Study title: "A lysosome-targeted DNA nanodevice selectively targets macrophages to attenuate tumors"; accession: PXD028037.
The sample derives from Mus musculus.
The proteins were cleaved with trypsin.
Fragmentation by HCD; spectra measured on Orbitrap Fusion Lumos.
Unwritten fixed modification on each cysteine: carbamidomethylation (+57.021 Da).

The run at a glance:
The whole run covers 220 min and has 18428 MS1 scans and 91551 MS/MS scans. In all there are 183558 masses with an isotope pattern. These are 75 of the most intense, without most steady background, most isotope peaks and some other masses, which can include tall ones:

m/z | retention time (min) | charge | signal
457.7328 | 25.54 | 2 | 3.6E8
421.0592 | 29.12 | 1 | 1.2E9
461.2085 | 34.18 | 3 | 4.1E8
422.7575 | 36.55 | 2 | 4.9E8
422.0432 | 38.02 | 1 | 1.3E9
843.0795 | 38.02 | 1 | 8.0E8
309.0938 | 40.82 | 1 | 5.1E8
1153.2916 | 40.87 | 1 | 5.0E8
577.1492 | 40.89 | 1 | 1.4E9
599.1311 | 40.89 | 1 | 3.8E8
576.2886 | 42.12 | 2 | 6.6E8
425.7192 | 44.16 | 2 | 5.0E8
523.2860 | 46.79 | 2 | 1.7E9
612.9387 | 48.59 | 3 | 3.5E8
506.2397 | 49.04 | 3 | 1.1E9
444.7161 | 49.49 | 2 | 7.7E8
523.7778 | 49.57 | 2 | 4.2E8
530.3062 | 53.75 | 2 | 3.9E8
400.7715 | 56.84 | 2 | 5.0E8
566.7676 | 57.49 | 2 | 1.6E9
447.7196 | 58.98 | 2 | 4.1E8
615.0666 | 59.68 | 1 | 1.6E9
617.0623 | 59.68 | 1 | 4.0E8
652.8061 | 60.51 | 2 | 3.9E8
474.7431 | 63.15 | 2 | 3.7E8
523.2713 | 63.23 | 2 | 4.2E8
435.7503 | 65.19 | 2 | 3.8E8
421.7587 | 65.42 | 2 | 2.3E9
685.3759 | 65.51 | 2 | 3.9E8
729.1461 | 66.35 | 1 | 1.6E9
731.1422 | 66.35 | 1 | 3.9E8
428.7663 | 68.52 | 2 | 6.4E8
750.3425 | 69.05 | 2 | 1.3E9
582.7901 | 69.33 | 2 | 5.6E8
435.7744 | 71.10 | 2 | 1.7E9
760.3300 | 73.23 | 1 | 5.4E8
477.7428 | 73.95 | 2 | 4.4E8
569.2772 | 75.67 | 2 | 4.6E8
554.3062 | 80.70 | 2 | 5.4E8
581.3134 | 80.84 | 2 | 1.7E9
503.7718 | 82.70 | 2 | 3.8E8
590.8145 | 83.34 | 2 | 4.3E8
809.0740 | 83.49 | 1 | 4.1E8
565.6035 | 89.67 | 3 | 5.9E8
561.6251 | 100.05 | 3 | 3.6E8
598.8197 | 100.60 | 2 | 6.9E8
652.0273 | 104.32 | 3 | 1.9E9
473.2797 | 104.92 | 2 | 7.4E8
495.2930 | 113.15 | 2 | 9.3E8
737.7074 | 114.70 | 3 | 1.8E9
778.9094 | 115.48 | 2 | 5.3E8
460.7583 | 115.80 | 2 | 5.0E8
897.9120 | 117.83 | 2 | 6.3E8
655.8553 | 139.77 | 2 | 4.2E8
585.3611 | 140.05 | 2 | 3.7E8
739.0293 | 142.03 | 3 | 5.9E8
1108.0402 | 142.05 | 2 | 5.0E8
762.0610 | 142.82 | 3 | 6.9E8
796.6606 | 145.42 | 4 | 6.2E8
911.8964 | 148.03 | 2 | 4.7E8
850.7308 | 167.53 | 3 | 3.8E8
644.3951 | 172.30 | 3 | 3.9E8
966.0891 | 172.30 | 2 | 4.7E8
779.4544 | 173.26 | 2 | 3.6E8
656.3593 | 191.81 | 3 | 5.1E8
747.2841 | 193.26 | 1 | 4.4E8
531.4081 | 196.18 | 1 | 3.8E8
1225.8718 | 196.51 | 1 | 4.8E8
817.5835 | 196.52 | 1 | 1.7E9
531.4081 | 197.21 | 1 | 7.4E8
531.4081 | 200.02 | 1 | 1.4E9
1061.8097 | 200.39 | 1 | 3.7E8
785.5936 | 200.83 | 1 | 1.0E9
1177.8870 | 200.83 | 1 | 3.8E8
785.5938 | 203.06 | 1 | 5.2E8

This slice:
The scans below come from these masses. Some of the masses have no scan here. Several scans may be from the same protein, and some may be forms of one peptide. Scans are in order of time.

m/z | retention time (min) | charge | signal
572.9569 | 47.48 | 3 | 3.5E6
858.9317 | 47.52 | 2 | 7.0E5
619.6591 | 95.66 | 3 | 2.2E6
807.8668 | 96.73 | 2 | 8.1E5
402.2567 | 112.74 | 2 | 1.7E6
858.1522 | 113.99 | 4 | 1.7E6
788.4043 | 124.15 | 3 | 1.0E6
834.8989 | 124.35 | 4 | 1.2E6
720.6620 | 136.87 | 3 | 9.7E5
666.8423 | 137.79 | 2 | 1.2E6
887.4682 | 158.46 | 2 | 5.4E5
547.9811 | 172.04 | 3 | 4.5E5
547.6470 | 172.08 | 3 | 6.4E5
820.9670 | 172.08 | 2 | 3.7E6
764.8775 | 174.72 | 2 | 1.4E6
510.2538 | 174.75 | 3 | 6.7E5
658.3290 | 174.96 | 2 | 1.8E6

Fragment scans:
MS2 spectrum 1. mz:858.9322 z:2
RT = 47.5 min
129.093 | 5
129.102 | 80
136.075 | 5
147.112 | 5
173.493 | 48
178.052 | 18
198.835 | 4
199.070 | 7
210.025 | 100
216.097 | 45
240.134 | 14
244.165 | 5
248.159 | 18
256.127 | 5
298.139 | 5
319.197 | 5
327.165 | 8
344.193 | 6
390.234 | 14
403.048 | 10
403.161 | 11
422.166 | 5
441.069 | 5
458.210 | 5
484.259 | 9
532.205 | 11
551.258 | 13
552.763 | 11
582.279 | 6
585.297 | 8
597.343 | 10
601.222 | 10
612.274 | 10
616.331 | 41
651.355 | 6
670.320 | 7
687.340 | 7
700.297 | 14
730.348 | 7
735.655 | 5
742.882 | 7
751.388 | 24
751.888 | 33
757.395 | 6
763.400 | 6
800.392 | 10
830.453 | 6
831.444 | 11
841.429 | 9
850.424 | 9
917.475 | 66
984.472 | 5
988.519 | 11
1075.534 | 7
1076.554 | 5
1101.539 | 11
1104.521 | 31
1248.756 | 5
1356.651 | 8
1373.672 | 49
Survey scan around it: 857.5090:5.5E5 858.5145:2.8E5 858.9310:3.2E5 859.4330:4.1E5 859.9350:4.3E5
Ion assignments:
* 129.102 = y1-H2O
* 147.112 = y1
* 199.070 = b2-NH3
* 216.097 = b2
* 248.159 = y2
* 298.139 = PEA internal
* 319.197 = y3
* 327.165 = b3-NH3
* 344.193 = b3
* 390.234 = y4
* 616.331 = y6
* 687.340 = y14 2+
* 742.882 = y15-NH3 2+
* 751.388 = y15 2+
* 751.888 = y15 2+ 13C
* 763.400 = y7
* 800.392 = b8
* 850.424 = prec-NH3 2+
* 917.475 = y9
* 988.519 = y10
* 1075.534 = y11
* 1101.539 = b11
* 1356.651 = y14-NH3
* 1373.672 = y14
Sequence: SQKPSNSAPGFPEAATK - firm, 99%
Protein: 2'-5'-oligoadenylate synthase 3 (Oas3, Q8VI93)

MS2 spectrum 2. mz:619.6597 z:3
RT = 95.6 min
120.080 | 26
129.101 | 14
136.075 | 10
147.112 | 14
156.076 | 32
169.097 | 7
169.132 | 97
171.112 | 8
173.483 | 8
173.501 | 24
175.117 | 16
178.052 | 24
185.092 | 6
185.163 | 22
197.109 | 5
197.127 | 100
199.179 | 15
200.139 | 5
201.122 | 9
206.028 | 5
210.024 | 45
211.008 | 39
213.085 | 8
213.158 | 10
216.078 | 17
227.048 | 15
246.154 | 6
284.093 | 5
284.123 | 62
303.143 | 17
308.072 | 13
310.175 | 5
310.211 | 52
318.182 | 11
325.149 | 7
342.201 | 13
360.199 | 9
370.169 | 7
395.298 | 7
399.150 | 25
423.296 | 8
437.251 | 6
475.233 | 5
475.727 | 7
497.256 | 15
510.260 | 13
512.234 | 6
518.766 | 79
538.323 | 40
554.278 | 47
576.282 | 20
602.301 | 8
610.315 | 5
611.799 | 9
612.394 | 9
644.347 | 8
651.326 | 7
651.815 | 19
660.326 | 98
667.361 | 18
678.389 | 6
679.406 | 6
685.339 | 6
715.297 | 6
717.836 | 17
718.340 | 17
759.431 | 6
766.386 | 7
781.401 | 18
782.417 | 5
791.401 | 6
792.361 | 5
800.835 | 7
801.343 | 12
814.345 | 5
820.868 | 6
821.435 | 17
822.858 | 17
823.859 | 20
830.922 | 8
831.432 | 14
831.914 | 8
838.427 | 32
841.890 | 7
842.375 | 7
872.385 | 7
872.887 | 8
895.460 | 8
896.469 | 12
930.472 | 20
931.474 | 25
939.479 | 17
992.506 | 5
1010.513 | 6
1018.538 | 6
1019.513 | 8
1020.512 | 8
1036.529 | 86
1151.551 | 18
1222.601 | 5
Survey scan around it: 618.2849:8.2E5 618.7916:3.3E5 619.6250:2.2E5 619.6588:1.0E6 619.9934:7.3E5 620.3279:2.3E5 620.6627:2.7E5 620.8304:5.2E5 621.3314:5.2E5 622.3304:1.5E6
Ion assignments:
* 169.097 = PA internal
* 169.132 = a2
* 171.112 = LG internal
* 175.117 = y1
* 185.092 = DP-CO internal
* 185.163 = VI-CO internal
* 197.127 = b2
* 213.085 = DP internal
* 213.158 = VI internal
* 246.154 = y2
* 284.123 = DPA internal
* 310.211 = b3
* 342.201 = ILD internal
* 360.199 = y3
* 370.169 = PTGN internal
* 395.298 = a4
* 399.150 = DPAD internal
* 423.296 = b4
* 497.256 = y4
* 510.260 = y10-NH3 2+
* 518.766 = y10 2+
* 538.323 = b5
* 554.278 = y5
* 576.282 = y11 2+
* 611.799 = y12 2+
* 651.326 = y13-H2O 2+
* 651.815 = y13-NH3 2+
* 660.326 = y13 2+
* 667.361 = y6
* 717.836 = y14 2+
* 718.340 = y14 2+ 13C
* 781.401 = y7
* 821.435 = b8
* 830.922 = y16 2+
* 838.427 = y8
* 939.479 = y9
* 1019.513 = y10-NH3
* 1020.512 = y10-NH3 13C
* 1036.529 = y10
* 1151.551 = y11
* 1222.601 = y12
Sequence: PVILDPADPTGNLGHNAR - firm, 99%
Protein: 2'-5'-oligoadenylate synthase 3 (Oas3, Q8VI93)

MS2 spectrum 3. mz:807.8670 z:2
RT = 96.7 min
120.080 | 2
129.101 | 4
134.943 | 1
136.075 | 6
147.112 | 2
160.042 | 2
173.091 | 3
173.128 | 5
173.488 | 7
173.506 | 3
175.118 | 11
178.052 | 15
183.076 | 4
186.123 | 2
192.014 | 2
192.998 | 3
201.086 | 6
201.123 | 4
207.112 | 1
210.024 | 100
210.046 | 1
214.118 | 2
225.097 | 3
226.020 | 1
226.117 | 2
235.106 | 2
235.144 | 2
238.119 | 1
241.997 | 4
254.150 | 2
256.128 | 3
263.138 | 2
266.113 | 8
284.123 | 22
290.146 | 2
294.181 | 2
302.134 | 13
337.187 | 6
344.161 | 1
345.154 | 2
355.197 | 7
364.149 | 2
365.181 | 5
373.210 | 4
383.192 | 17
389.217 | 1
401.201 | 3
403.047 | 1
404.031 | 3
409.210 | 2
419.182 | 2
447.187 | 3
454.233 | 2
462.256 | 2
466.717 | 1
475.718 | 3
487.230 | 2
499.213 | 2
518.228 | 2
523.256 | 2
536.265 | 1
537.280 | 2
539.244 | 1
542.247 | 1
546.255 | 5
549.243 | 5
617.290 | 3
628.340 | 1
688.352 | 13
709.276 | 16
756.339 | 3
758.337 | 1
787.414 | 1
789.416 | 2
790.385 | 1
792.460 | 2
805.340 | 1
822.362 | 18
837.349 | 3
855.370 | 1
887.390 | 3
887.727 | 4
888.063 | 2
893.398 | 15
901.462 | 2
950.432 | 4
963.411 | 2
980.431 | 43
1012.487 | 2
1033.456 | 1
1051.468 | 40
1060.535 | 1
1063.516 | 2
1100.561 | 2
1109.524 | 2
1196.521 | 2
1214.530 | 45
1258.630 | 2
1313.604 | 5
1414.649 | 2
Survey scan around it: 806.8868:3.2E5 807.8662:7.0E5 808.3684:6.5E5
Ion assignments:
* 136.075 = imm. Y
* 173.091 = a2
* 173.128 = TV-CO internal
* 175.118 = y1
* 183.076 = b2-H2O
* 201.086 = b2
* 201.123 = TV internal
* 207.112 = YA-CO internal
* 235.106 = YA internal
* 235.144 = VY-CO internal
* 263.138 = VY internal
* 284.123 = b3-H2O
* 290.146 = y2
* 302.134 = b3
* 373.210 = a4
* 383.192 = b4-H2O
* 389.217 = y3
* 401.201 = b4
* 546.255 = b5-H2O
* 549.243 = y4
* 617.290 = b6-H2O
* 709.276 = y5
* 805.340 = y6-NH3
* 822.362 = y6
* 893.398 = y7
* 963.411 = y8-NH3
* 980.431 = y8
* 1033.456 = y9-H2O
* 1051.468 = y9
* 1196.521 = y10-H2O
* 1214.530 = y10
* 1313.604 = y11
* 1414.649 = y12
Sequence: EATVYASALCCVDR - firm, 99%
Protein: 2'-5'-oligoadenylate synthase 3 (Oas3, Q8VI93)

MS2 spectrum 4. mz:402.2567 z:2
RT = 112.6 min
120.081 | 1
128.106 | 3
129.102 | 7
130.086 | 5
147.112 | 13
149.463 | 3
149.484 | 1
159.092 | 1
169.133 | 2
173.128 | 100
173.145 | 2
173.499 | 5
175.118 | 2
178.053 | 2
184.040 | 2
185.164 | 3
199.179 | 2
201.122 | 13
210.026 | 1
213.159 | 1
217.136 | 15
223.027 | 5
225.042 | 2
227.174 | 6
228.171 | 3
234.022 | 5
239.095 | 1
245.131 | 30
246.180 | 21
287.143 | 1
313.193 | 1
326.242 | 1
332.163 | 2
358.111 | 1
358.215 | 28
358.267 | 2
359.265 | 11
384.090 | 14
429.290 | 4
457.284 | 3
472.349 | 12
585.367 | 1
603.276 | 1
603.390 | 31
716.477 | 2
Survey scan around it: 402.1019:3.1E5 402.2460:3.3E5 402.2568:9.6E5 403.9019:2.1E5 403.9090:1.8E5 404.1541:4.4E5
Ion assignments:
* 129.102 = y1-H2O
* 130.086 = y1-NH3
* 147.112 = y1
* 173.128 = a2
* 185.164 = LV-CO internal
* 199.179 = LL-CO internal
* 201.122 = b2
* 213.159 = LV internal
* 217.136 = LM-CO internal
* 227.174 = LL internal
* 228.171 = y2-H2O
* 245.131 = LM internal
* 246.180 = y2
* 326.242 = LLV internal
* 332.163 = b3
* 358.215 = LML internal
* 359.265 = y3
* 457.284 = MLLV internal
* 472.349 = y4
* 603.390 = y5
* 716.477 = y6
Sequence: SLMLLVK - firm, 99%
Protein: 2'-5'-oligoadenylate synthase 3 (Oas3, Q8VI93)

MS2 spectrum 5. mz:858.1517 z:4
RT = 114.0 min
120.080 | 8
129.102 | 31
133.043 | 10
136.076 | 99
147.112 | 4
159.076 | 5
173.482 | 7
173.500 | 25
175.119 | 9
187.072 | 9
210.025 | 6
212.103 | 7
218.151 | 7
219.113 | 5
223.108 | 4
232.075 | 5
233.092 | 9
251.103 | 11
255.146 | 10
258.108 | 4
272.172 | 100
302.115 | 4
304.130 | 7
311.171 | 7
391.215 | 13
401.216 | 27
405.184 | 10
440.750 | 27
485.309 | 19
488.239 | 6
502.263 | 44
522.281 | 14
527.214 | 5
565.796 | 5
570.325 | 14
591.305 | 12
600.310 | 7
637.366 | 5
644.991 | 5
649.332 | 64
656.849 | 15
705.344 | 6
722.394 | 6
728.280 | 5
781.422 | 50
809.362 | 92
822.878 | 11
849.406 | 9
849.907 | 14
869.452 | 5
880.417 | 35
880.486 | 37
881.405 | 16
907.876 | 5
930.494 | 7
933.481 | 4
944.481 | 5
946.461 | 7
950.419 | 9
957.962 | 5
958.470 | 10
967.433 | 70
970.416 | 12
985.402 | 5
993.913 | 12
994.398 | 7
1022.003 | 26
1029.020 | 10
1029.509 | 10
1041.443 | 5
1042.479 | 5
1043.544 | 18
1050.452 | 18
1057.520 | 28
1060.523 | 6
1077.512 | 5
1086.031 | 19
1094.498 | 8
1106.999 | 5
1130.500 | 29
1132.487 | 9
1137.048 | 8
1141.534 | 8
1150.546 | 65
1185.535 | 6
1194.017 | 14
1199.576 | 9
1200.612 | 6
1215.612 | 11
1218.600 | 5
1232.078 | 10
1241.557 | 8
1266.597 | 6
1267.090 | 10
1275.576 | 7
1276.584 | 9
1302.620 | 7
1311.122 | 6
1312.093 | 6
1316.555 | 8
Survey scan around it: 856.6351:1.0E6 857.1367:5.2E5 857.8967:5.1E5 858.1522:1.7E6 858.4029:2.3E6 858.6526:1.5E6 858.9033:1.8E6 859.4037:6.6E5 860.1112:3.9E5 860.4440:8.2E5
Ion assignments:
* 120.080 = imm. F
* 133.043 = imm. C(cam)
* 136.076 = imm. Y
* 159.076 = SA internal
* 175.119 = y1
* 187.072 = GE internal
* 212.103 = PN internal
* 223.108 = YS-CO internal
* 232.075 = AC internal
* 233.092 = YS-H2O internal
* 251.103 = YS internal
* 255.146 = y2-NH3
* 258.108 = AGE internal
* 272.172 = y2
* 311.171 = PNV internal
* 391.215 = b8 2+
* 401.216 = y3
* 405.184 = y6 2+
* 440.750 = b9 2+
* 502.263 = y4
* 522.281 = b10 2+
* 565.796 = b11 2+
* 570.325 = b6
* 600.310 = b12-H2O 2+
* 649.332 = y5
* 656.849 = b13-H2O 2+
* 705.344 = b20 3+
* 722.394 = b14 2+
* 781.422 = b8
* 809.362 = y6
* 869.452 = b17-NH3 2+
* 880.486 = b9
* 957.962 = b18 2+
* 958.470 = b18 2+ 13C
* 967.433 = y8
* 985.402 = y17-NH3 2+
* 993.913 = y17 2+
* 1022.003 = b19 2+
* 1041.443 = y18-H2O 2+
* 1043.544 = b10
* 1050.452 = y18 2+
* 1057.520 = b20 2+
* 1077.512 = b21-NH3 2+
* 1086.031 = b21 2+
* 1106.999 = y19 2+
* 1130.500 = y9
* 1141.534 = b22-H2O 2+
* 1150.546 = b22 2+
* 1194.017 = y21 2+
* 1232.078 = b23 2+
* 1266.597 = b24-H2O 2+
* 1267.090 = b24-NH3 2+
* 1302.620 = b25-NH3 2+
* 1311.122 = b25 2+
* 1316.555 = y11
Sequence: SGVKPTPNVYSSLLSSHCQAGEYSACFTEPR - firm, 99%
Protein: 2'-5'-oligoadenylate synthase 3 (Oas3, Q8VI93)

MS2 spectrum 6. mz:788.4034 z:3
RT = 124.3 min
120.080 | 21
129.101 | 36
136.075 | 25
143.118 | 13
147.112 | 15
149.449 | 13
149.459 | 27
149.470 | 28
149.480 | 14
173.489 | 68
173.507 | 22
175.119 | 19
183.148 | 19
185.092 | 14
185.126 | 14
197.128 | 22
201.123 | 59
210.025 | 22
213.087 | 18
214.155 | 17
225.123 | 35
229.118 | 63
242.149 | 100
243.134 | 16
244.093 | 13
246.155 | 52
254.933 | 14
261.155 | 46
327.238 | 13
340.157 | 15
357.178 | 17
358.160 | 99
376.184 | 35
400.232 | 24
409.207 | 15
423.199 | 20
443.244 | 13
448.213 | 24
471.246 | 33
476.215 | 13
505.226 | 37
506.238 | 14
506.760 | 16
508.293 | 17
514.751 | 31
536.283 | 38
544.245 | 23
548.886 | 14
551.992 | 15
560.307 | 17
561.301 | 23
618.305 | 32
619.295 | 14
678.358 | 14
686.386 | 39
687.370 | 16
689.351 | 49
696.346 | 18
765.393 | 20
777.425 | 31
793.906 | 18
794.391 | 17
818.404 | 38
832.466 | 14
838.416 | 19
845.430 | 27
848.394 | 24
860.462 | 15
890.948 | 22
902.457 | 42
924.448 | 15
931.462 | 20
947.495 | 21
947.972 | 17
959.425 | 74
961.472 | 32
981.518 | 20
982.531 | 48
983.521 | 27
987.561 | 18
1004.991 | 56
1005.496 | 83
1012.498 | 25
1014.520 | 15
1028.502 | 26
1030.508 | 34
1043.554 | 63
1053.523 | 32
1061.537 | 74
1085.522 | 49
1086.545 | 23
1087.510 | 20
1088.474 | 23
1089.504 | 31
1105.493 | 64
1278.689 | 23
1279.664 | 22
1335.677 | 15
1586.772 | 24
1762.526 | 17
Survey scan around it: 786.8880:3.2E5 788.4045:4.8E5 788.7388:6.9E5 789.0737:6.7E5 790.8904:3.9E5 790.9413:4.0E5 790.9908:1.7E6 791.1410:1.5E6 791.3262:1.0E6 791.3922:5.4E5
Ion assignments:
* 129.101 = y1-H2O
* 136.075 = imm. Y
* 147.112 = y1
* 214.155 = a3
* 242.149 = b3
* 261.155 = y2
* 358.160 = LED internal
* 376.184 = y3
* 409.207 = y7 2+
* 423.199 = DLGH internal
* 505.226 = y4
* 506.238 = y9-NH3 2+
* 514.751 = y9 2+
* 618.305 = y5
* 689.351 = y6
* 765.393 = b15-NH3 2+
* 777.425 = b8
* 793.906 = y14 2+
* 890.948 = y16 2+
* 931.462 = y8
* 947.495 = y17 2+
* 987.561 = b10
* 1004.991 = y18 2+
* 1005.496 = y18 2+ 13C
* 1028.502 = y9
* 1061.537 = y19 2+
* 1085.522 = y10
* 1278.689 = b12
* 1586.772 = y14
Sequence: AGILDLGHPIYQGPNQALEDNK - firm, 99%
Protein: 2'-5'-oligoadenylate synthase 3 (Oas3, Q8VI93)

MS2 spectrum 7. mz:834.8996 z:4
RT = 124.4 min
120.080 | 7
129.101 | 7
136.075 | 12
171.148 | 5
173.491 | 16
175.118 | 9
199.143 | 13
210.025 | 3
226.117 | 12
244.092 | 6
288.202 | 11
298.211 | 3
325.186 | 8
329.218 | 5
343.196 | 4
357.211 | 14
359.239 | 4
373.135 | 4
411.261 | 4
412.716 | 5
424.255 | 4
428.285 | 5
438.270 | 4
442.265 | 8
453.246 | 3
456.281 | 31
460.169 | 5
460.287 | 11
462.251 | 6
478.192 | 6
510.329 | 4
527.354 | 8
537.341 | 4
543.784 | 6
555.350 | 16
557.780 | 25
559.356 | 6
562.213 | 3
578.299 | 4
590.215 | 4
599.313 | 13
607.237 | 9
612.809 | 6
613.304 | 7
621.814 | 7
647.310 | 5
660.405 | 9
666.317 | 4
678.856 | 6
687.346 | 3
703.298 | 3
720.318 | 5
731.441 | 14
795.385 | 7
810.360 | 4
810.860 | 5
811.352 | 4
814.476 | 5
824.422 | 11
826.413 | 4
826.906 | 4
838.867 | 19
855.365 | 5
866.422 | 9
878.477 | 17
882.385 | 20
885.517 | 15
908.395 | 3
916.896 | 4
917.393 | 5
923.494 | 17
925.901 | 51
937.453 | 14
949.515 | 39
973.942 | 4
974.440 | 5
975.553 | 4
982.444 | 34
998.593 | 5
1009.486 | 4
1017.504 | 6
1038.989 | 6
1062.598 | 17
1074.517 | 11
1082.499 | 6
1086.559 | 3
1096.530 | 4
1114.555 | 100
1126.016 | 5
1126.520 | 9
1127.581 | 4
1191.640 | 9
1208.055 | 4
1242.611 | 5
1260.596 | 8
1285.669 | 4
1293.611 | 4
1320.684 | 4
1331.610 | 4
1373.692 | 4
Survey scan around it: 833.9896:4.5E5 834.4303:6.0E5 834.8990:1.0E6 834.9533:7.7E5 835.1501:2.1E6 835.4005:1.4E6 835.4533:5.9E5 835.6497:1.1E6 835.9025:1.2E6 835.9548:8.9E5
Ion assignments:
* 120.080 = imm. F
* 136.075 = imm. Y
* 175.118 = y1
* 288.202 = y2
* 325.186 = PQV internal
* 412.716 = b8 2+
* 453.246 = b5-H2O
* 462.251 = b9 2+
* 543.784 = b10 2+
* 578.299 = b11-H2O 2+
* 599.313 = b6
* 621.814 = b12-H2O 2+
* 666.317 = y12 2+
* 678.856 = b13-NH3 2+
* 687.346 = b13 2+
* 795.385 = y6
* 810.360 = y14 2+
* 810.860 = y14 2+ 13C
* 824.422 = b8
* 838.867 = y15 2+
* 866.422 = y7
* 882.385 = y16 2+
* 916.896 = y17-H2O 2+
* 917.393 = y17-NH3 2+
* 923.494 = b9
* 925.901 = y17 2+
* 937.453 = y8
* 973.942 = y18-NH3 2+
* 974.440 = y18-NH3 2+ 13C
* 982.444 = y18 2+
* 1038.989 = b20 2+
* 1074.517 = y9
* 1082.499 = y20 2+
* 1086.559 = b10
* 1126.016 = y21 2+
* 1126.520 = y21 2+ 13C
* 1242.611 = b12-H2O
* 1260.596 = y11
* 1331.610 = y12
* 1373.692 = b13
Sequence: SGTKPQPQVYSSLLSSGCQAGEHAACFAELR - firm, 99%
Protein: 2'-5'-oligoadenylate synthase 3 (Oas3, Q8VI93)
Probably co-isolated: FSNEEIAM(ox)ATVTALR (2+), giving y3 359.239, y4 460.287, b4 478.192, y5 559.356, b5 607.237, y6 660.405, b6 720.318, y7 731.441, y8 878.477, y9 949.515, y10 1062.598, y11 1191.640, y12 1320.684

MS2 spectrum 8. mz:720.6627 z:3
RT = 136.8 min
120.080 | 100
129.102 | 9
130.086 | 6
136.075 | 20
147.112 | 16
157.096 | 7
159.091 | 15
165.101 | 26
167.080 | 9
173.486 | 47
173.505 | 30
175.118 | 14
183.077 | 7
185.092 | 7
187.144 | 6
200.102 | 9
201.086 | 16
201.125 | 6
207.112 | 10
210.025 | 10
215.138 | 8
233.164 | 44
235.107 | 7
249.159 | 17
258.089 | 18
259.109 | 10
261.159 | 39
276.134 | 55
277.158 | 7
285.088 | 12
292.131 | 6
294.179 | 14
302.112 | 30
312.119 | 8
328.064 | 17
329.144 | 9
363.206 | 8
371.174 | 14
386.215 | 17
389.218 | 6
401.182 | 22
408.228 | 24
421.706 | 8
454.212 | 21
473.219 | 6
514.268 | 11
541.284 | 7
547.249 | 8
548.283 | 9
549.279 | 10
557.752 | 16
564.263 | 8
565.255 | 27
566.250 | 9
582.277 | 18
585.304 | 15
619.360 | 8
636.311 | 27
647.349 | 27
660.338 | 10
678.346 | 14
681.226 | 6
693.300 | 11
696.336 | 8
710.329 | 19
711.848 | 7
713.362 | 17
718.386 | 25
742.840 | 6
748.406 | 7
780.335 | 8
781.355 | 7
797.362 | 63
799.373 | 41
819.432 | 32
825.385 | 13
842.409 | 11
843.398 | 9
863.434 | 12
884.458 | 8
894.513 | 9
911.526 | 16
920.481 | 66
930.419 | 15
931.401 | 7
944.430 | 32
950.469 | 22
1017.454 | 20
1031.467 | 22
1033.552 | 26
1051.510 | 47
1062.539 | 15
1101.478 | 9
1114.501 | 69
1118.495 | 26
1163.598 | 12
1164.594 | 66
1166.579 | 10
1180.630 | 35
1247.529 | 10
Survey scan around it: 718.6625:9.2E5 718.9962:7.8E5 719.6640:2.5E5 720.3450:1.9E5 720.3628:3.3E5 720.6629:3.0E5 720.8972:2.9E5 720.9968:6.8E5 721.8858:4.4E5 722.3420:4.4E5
Ion assignments:
* 120.080 = imm. F
* 129.102 = y1-H2O
* 130.086 = y1-NH3
* 147.112 = y1
* 159.091 = imm. W
* 277.158 = y2-NH3
* 294.179 = y2
* 302.112 = b2
* 329.144 = AQE internal
* 401.182 = b3
* 454.212 = y3
* 514.268 = b4
* 564.263 = y4-H2O
* 582.277 = y4
* 585.304 = b5
* 693.300 = y5-NH3
* 696.336 = b6-NH3
* 710.329 = y5
* 713.362 = b6
* 780.335 = y6-NH3
* 797.362 = y6
* 825.385 = b7-NH3
* 842.409 = b7
* 944.430 = y7
* 1031.467 = y8
* 1101.478 = y9-NH3
* 1118.495 = y9
* 1247.529 = y10
Sequence: WDVLAQEAESSFSQQCFK - firm, 99%
Protein: 2'-5'-oligoadenylate synthase 3 (Oas3, Q8VI93)

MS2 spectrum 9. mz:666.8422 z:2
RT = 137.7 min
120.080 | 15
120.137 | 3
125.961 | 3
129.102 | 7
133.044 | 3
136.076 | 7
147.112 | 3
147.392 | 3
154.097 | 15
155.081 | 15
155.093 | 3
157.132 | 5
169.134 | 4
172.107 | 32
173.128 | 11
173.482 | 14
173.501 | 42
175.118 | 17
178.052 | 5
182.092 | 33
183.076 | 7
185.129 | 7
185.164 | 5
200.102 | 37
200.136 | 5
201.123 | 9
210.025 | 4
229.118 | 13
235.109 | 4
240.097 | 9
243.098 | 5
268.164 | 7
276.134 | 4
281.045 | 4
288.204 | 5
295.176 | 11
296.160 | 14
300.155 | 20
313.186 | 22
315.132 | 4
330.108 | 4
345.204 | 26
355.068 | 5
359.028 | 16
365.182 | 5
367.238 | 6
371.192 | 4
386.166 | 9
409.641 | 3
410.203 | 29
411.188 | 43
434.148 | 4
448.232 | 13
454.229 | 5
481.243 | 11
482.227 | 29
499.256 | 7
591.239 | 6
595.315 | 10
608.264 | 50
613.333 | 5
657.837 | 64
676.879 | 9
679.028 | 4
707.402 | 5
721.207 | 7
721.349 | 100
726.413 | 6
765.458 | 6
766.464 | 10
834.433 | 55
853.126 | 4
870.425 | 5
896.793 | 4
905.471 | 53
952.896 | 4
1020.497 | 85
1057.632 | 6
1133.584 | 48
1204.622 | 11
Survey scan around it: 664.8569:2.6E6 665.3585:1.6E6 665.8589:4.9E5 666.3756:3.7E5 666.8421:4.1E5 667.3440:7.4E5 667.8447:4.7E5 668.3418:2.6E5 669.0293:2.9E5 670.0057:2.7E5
Ion assignments:
* 133.044 = imm. C(cam)
* 157.132 = AI-CO internal
* 172.107 = a2
* 175.118 = y1
* 182.092 = b2-H2O
* 183.076 = b2-NH3
* 185.129 = AI internal
* 200.102 = b2
* 201.123 = ID-CO internal
* 229.118 = ID internal
* 288.204 = y2
* 295.176 = b3-H2O
* 296.160 = b3-NH3
* 300.155 = AID internal
* 313.186 = b3
* 371.192 = AIDA internal
* 410.203 = b4-H2O
* 411.188 = b4-NH3
* 448.232 = y3
* 481.243 = b5-H2O
* 482.227 = b5-NH3
* 499.256 = b5
* 591.239 = y4-NH3
* 595.315 = b6-NH3
* 608.264 = y4
* 657.837 = prec-H2O 2+
* 707.402 = b7-H2O
* 721.349 = y5
* 834.433 = y6
* 905.471 = y7
* 1020.497 = y8
* 1133.584 = y9
* 1204.622 = y10
Sequence: QAIDAILCCLR - firm, 99%
Protein: 2'-5'-oligoadenylate synthase 3 (Oas3, Q8VI93)

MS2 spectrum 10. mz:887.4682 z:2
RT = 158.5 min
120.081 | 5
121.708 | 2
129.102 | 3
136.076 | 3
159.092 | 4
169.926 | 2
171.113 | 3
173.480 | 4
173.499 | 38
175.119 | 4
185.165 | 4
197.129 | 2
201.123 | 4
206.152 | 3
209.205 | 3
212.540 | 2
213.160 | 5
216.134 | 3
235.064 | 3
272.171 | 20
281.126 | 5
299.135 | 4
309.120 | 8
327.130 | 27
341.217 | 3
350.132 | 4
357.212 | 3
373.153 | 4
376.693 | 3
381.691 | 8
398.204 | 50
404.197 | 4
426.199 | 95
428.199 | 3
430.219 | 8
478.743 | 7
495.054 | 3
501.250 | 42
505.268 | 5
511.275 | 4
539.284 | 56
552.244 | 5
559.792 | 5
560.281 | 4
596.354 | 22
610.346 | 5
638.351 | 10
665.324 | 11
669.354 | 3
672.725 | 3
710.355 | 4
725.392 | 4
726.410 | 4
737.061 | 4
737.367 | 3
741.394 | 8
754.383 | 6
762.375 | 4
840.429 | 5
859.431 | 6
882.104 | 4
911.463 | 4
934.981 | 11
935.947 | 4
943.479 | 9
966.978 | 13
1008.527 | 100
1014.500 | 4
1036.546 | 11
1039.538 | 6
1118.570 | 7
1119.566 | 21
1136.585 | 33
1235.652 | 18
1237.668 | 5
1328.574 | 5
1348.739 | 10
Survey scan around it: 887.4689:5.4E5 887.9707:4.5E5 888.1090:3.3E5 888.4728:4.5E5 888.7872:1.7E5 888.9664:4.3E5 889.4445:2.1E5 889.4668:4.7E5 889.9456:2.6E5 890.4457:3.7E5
Ion assignments:
* 159.092 = imm. W
* 171.113 = GL internal
* 175.119 = y1
* 185.165 = VL-CO internal
* 213.160 = VL internal
* 272.171 = y2
* 299.135 = a4
* 309.120 = b4-H2O
* 327.130 = b4
* 341.217 = LVQ internal
* 357.212 = SGVL internal
* 373.153 = WEG internal
* 398.204 = a5
* 426.199 = b5
* 539.284 = b6
* 559.792 = y10-H2O 2+
* 560.281 = y10-NH3 2+
* 596.354 = y6
* 638.351 = b7
* 725.392 = y7
* 1008.527 = y9
* 1118.570 = y10-H2O
* 1119.566 = y10-NH3
* 1136.585 = y10
* 1235.652 = y11
* 1348.739 = y12
Sequence: (pyro)-QASGVLVQPWEGPGLPR - firm, 99%
Protein: 2'-5'-oligoadenylate synthase 3 (Oas3, Q8VI93)

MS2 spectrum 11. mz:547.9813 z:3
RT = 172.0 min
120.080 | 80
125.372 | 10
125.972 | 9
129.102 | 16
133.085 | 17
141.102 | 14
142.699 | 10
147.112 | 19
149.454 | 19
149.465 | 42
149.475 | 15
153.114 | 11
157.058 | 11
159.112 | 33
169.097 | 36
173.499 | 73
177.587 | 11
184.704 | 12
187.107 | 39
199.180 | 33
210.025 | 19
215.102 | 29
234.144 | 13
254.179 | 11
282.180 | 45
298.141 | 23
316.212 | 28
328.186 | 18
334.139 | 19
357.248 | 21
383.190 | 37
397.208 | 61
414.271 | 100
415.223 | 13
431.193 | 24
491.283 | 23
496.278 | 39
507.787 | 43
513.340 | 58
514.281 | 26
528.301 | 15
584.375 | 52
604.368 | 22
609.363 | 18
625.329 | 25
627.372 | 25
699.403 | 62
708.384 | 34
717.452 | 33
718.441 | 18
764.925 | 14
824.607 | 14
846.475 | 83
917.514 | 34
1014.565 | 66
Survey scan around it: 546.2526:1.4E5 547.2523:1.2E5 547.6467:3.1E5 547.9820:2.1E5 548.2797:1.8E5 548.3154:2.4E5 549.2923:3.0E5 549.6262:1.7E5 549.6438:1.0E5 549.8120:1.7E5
Ion assignments:
* 120.080 = imm. F
* 129.102 = y1-H2O
* 141.102 = PA-CO internal
* 147.112 = y1
* 169.097 = PA internal
* 187.107 = a2
* 215.102 = b2
* 282.180 = LPA internal
* 328.186 = b3
* 334.139 = AFD internal
* 357.248 = y3
* 397.208 = b4-H2O
* 414.271 = y4
* 415.223 = b4
* 431.193 = PAFD internal
* 496.278 = b5-H2O
* 507.787 = y10 2+
* 513.340 = y5
* 514.281 = b5
* 584.375 = y6
* 609.363 = b6-H2O
* 627.372 = b6
* 699.403 = y7
* 846.475 = y8
* 917.514 = y9
* 1014.565 = y10
Sequence: VDLSVLPAFDAVGPLK isolated at M+1 - firm, 99%
Protein: 2'-5'-oligoadenylate synthase 3 (Oas3, Q8VI93)

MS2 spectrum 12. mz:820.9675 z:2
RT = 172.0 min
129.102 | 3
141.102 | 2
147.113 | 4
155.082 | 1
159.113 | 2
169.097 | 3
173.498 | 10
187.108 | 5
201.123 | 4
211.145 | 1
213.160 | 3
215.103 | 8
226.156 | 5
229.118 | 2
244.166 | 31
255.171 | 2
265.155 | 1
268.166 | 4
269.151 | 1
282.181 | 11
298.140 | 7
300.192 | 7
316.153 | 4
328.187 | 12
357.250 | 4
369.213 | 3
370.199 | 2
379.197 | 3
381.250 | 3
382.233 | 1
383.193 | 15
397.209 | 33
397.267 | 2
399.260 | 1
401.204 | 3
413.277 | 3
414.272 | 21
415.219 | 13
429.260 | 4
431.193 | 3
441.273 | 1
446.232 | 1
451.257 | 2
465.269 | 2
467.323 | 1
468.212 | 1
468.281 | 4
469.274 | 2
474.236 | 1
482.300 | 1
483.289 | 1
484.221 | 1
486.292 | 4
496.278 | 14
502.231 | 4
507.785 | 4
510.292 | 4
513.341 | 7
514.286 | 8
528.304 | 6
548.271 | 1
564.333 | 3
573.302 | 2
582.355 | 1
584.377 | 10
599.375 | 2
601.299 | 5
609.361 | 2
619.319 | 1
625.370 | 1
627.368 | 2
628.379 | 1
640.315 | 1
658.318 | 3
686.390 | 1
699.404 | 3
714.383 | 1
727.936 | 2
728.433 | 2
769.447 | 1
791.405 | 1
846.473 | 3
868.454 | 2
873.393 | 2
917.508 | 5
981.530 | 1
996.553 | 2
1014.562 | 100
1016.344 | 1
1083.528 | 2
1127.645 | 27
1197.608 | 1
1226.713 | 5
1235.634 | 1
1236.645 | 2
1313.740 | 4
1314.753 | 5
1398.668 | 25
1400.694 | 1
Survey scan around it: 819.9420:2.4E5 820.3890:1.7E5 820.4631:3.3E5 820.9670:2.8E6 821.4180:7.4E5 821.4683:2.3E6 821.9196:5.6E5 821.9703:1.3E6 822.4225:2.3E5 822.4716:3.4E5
Ion assignments:
* 129.102 = y1-H2O
* 141.102 = PA-CO internal
* 147.113 = y1
* 155.082 = GP internal
* 169.097 = PA internal
* 187.108 = a2
* 201.123 = LS internal
* 211.145 = LP internal
* 213.160 = VL internal
* 215.103 = b2
* 229.118 = DL internal
* 268.166 = GPL internal
* 282.181 = LPA internal
* 298.140 = DLS-H2O internal
* 300.192 = a3
* 316.153 = DLS internal
* 328.187 = b3
* 357.250 = y3
* 381.250 = VLPA internal
* 397.209 = b4-H2O
* 413.277 = LSVL internal
* 414.272 = y4
* 415.219 = b4
* 431.193 = PAFD internal
* 486.292 = a5
* 496.278 = b5-H2O
* 502.231 = PAFDA internal
* 507.785 = y10 2+
* 513.341 = y5
* 514.286 = b5
* 564.333 = y11 2+
* 584.377 = y6
* 599.375 = a6
* 601.299 = PAFDAV internal
* 609.361 = b6-H2O
* 627.368 = b6
* 699.404 = y7
* 846.473 = y8
* 917.508 = y9
* 996.553 = y10-H2O
* 1014.562 = y10
* 1127.645 = y11
* 1226.713 = y12
* 1313.740 = y13
* 1314.753 = y13 13C
Sequence: VDLSVLPAFDAVGPLK - good, 95%
Protein: 2'-5'-oligoadenylate synthase 3 (Oas3, Q8VI93)

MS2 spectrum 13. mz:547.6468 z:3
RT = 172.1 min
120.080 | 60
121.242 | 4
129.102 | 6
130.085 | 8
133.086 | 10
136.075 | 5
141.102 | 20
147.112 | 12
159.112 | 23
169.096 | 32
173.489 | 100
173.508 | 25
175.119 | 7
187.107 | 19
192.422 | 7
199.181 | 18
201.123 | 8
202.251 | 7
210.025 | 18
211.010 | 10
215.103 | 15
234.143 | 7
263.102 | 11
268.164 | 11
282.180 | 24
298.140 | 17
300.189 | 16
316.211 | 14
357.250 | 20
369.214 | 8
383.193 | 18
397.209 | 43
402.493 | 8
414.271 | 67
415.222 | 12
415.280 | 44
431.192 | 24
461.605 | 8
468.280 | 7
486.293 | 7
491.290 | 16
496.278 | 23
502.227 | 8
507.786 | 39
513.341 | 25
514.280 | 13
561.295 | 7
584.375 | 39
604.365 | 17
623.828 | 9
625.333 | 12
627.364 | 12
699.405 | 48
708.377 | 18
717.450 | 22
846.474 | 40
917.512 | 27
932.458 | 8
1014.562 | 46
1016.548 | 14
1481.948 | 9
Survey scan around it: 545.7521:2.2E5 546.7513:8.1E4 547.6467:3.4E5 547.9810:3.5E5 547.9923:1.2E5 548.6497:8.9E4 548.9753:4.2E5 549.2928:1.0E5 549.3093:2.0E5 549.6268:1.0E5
The same neutral mass as scan 12, in a different charge state and at about the same time. Shared peaks include that scan's y4, y5, y6, y7, y8, y9, y10 and y10 2+.
Ion assignments:
* 120.080 = imm. F
* 129.102 = y1-H2O
* 130.085 = y1-NH3
* 141.102 = PA-CO internal
* 147.112 = y1
* 169.096 = PA internal
* 187.107 = a2
* 201.123 = LS internal
* 215.103 = b2
* 263.102 = FD internal
* 268.164 = GPL internal
* 282.180 = LPA internal
* 300.189 = a3
* 357.250 = y3
* 397.209 = b4-H2O
* 414.271 = y4
* 415.222 = b4
* 431.192 = PAFD internal
* 496.278 = b5-H2O
* 502.227 = PAFDA internal
* 507.786 = y10 2+
* 513.341 = y5
* 584.375 = y6
* 627.364 = b6
* 699.405 = y7
* 846.474 = y8
* 917.512 = y9
* 1014.562 = y10
Sequence: VDLSVLPAFDAVGPLK - firm, 99%
Protein: 2'-5'-oligoadenylate synthase 3 (Oas3, Q8VI93)

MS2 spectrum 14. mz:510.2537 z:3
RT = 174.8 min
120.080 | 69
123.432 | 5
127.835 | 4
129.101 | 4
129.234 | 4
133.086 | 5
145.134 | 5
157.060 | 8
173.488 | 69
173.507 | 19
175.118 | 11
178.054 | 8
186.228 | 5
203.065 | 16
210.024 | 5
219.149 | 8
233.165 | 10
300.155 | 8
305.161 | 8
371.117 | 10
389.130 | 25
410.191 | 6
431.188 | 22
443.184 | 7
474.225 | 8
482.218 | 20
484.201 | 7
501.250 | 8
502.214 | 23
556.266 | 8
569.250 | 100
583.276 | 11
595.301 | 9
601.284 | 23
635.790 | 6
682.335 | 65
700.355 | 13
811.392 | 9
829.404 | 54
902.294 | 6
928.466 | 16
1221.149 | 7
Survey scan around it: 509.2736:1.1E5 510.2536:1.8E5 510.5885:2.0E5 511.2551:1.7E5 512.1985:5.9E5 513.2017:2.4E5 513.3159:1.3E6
Ion assignments:
* 120.080 = imm. F
* 175.118 = y1
* 203.065 = b2
* 300.155 = ADL internal
* 305.161 = y2-NH3
* 371.117 = b4-H2O
* 389.130 = b4
* 482.218 = y3
* 484.201 = b5-H2O
* 502.214 = b5
* 569.250 = y4
* 583.276 = b6-H2O
* 601.284 = b6
* 682.335 = y5
* 700.355 = b7
* 811.392 = y6-H2O
* 829.404 = y6
* 928.466 = y7
Sequence: SDADLVVFLSCFR - firm, 99%
Protein: 2'-5'-oligoadenylate synthase 3 (Oas3, Q8VI93)

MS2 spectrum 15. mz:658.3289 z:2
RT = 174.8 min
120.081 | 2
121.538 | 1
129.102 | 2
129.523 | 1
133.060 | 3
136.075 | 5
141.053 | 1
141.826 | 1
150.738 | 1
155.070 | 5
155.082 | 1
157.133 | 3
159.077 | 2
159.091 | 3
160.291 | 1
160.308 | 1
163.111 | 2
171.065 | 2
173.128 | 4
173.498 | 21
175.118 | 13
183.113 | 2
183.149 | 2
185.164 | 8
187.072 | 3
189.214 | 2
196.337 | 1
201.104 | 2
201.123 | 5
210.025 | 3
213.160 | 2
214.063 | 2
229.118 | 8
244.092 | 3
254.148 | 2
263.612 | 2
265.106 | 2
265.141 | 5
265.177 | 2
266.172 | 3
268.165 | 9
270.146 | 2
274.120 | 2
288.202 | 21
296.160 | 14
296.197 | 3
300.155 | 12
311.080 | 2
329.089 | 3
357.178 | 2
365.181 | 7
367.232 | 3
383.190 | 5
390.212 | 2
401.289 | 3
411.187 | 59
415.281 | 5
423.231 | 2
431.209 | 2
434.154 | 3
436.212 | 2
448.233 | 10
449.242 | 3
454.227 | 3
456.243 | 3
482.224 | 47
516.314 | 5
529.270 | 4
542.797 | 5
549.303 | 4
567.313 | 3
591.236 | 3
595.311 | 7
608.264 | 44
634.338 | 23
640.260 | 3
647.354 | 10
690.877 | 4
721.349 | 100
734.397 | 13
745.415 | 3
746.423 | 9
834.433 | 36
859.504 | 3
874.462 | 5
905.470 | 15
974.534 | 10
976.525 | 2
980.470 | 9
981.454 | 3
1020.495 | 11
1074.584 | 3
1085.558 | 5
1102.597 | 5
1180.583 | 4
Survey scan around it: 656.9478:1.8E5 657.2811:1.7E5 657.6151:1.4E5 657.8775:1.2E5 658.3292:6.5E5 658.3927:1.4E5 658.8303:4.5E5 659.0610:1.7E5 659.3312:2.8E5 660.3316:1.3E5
Compared with scan 9, this peptide measures about 17.03 Da lighter. Shared peaks include scan 9's y1, y2, y3, y4, y5, y6, y7 and y8. Shifted by that mass: that scan's b3 to 296.160, b5 to 482.224.
Ion assignments:
* 155.082 = a2
* 159.077 = DA-CO internal
* 175.118 = y1
* 187.072 = DA internal
* 201.123 = ID-CO internal
* 229.118 = ID internal
* 268.165 = a3
* 274.120 = LC internal
* 288.202 = y2
* 296.160 = b3
* 300.155 = AID internal
* 383.190 = a4
* 411.187 = b4
* 431.209 = y3-NH3
* 434.154 = LCC internal
* 448.233 = y3
* 454.227 = a5
* 482.224 = b5
* 567.313 = a6
* 591.236 = y4-NH3
* 595.311 = b6
* 608.264 = y4
* 721.349 = y5
* 834.433 = y6
* 905.470 = y7
* 1020.495 = y8
Sequence: (pyro)-QAIDAILCCLR - firm, 99%
Protein: 2'-5'-oligoadenylate synthase 3 (Oas3, Q8VI93)

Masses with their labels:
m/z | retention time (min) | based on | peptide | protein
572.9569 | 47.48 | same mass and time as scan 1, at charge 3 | SQKPSNSAPGFPEAATK | Oas3
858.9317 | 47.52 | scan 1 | SQKPSNSAPGFPEAATK | Oas3
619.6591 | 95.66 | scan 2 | PVILDPADPTGNLGHNAR | Oas3
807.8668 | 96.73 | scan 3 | EATVYASALCCVDR | Oas3
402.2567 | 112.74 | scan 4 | SLMLLVK | Oas3
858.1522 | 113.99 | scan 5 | SGVKPTPNVYSSLLSSHCQAGEYSACFTEPR | Oas3
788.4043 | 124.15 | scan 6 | AGILDLGHPIYQGPNQALEDNK | Oas3
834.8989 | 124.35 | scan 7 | SGTKPQPQVYSSLLSSGCQAGEHAACFAELR | Oas3
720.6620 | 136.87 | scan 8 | WDVLAQEAESSFSQQCFK | Oas3
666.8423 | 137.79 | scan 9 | QAIDAILCCLR | Oas3
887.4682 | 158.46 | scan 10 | (pyro)-QASGVLVQPWEGPGLPR | Oas3
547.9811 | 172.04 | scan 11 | VDLSVLPAFDAVGPLK isolated at M+1 | Oas3
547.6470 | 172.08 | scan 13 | VDLSVLPAFDAVGPLK | Oas3
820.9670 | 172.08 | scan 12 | VDLSVLPAFDAVGPLK | Oas3
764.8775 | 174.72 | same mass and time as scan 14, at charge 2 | SDADLVVFLSCFR | Oas3
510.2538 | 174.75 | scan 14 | SDADLVVFLSCFR | Oas3
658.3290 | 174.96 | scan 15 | (pyro)-QAIDAILCCLR | Oas3

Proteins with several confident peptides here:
- Scans 1, 2, 3, 4, 5, 6, 7, 8, 9, 10, 11, 12, 13, 14 and 15: 12 peptides of 2'-5'-oligoadenylate synthase 3 (Oas3, Q8VI93). These scans cover residues 157-187, 311-367, 378-394, 488-498, 592-638, 651-657, 866-878, 1087-1104 and 1111-1124 of its 1138 residues.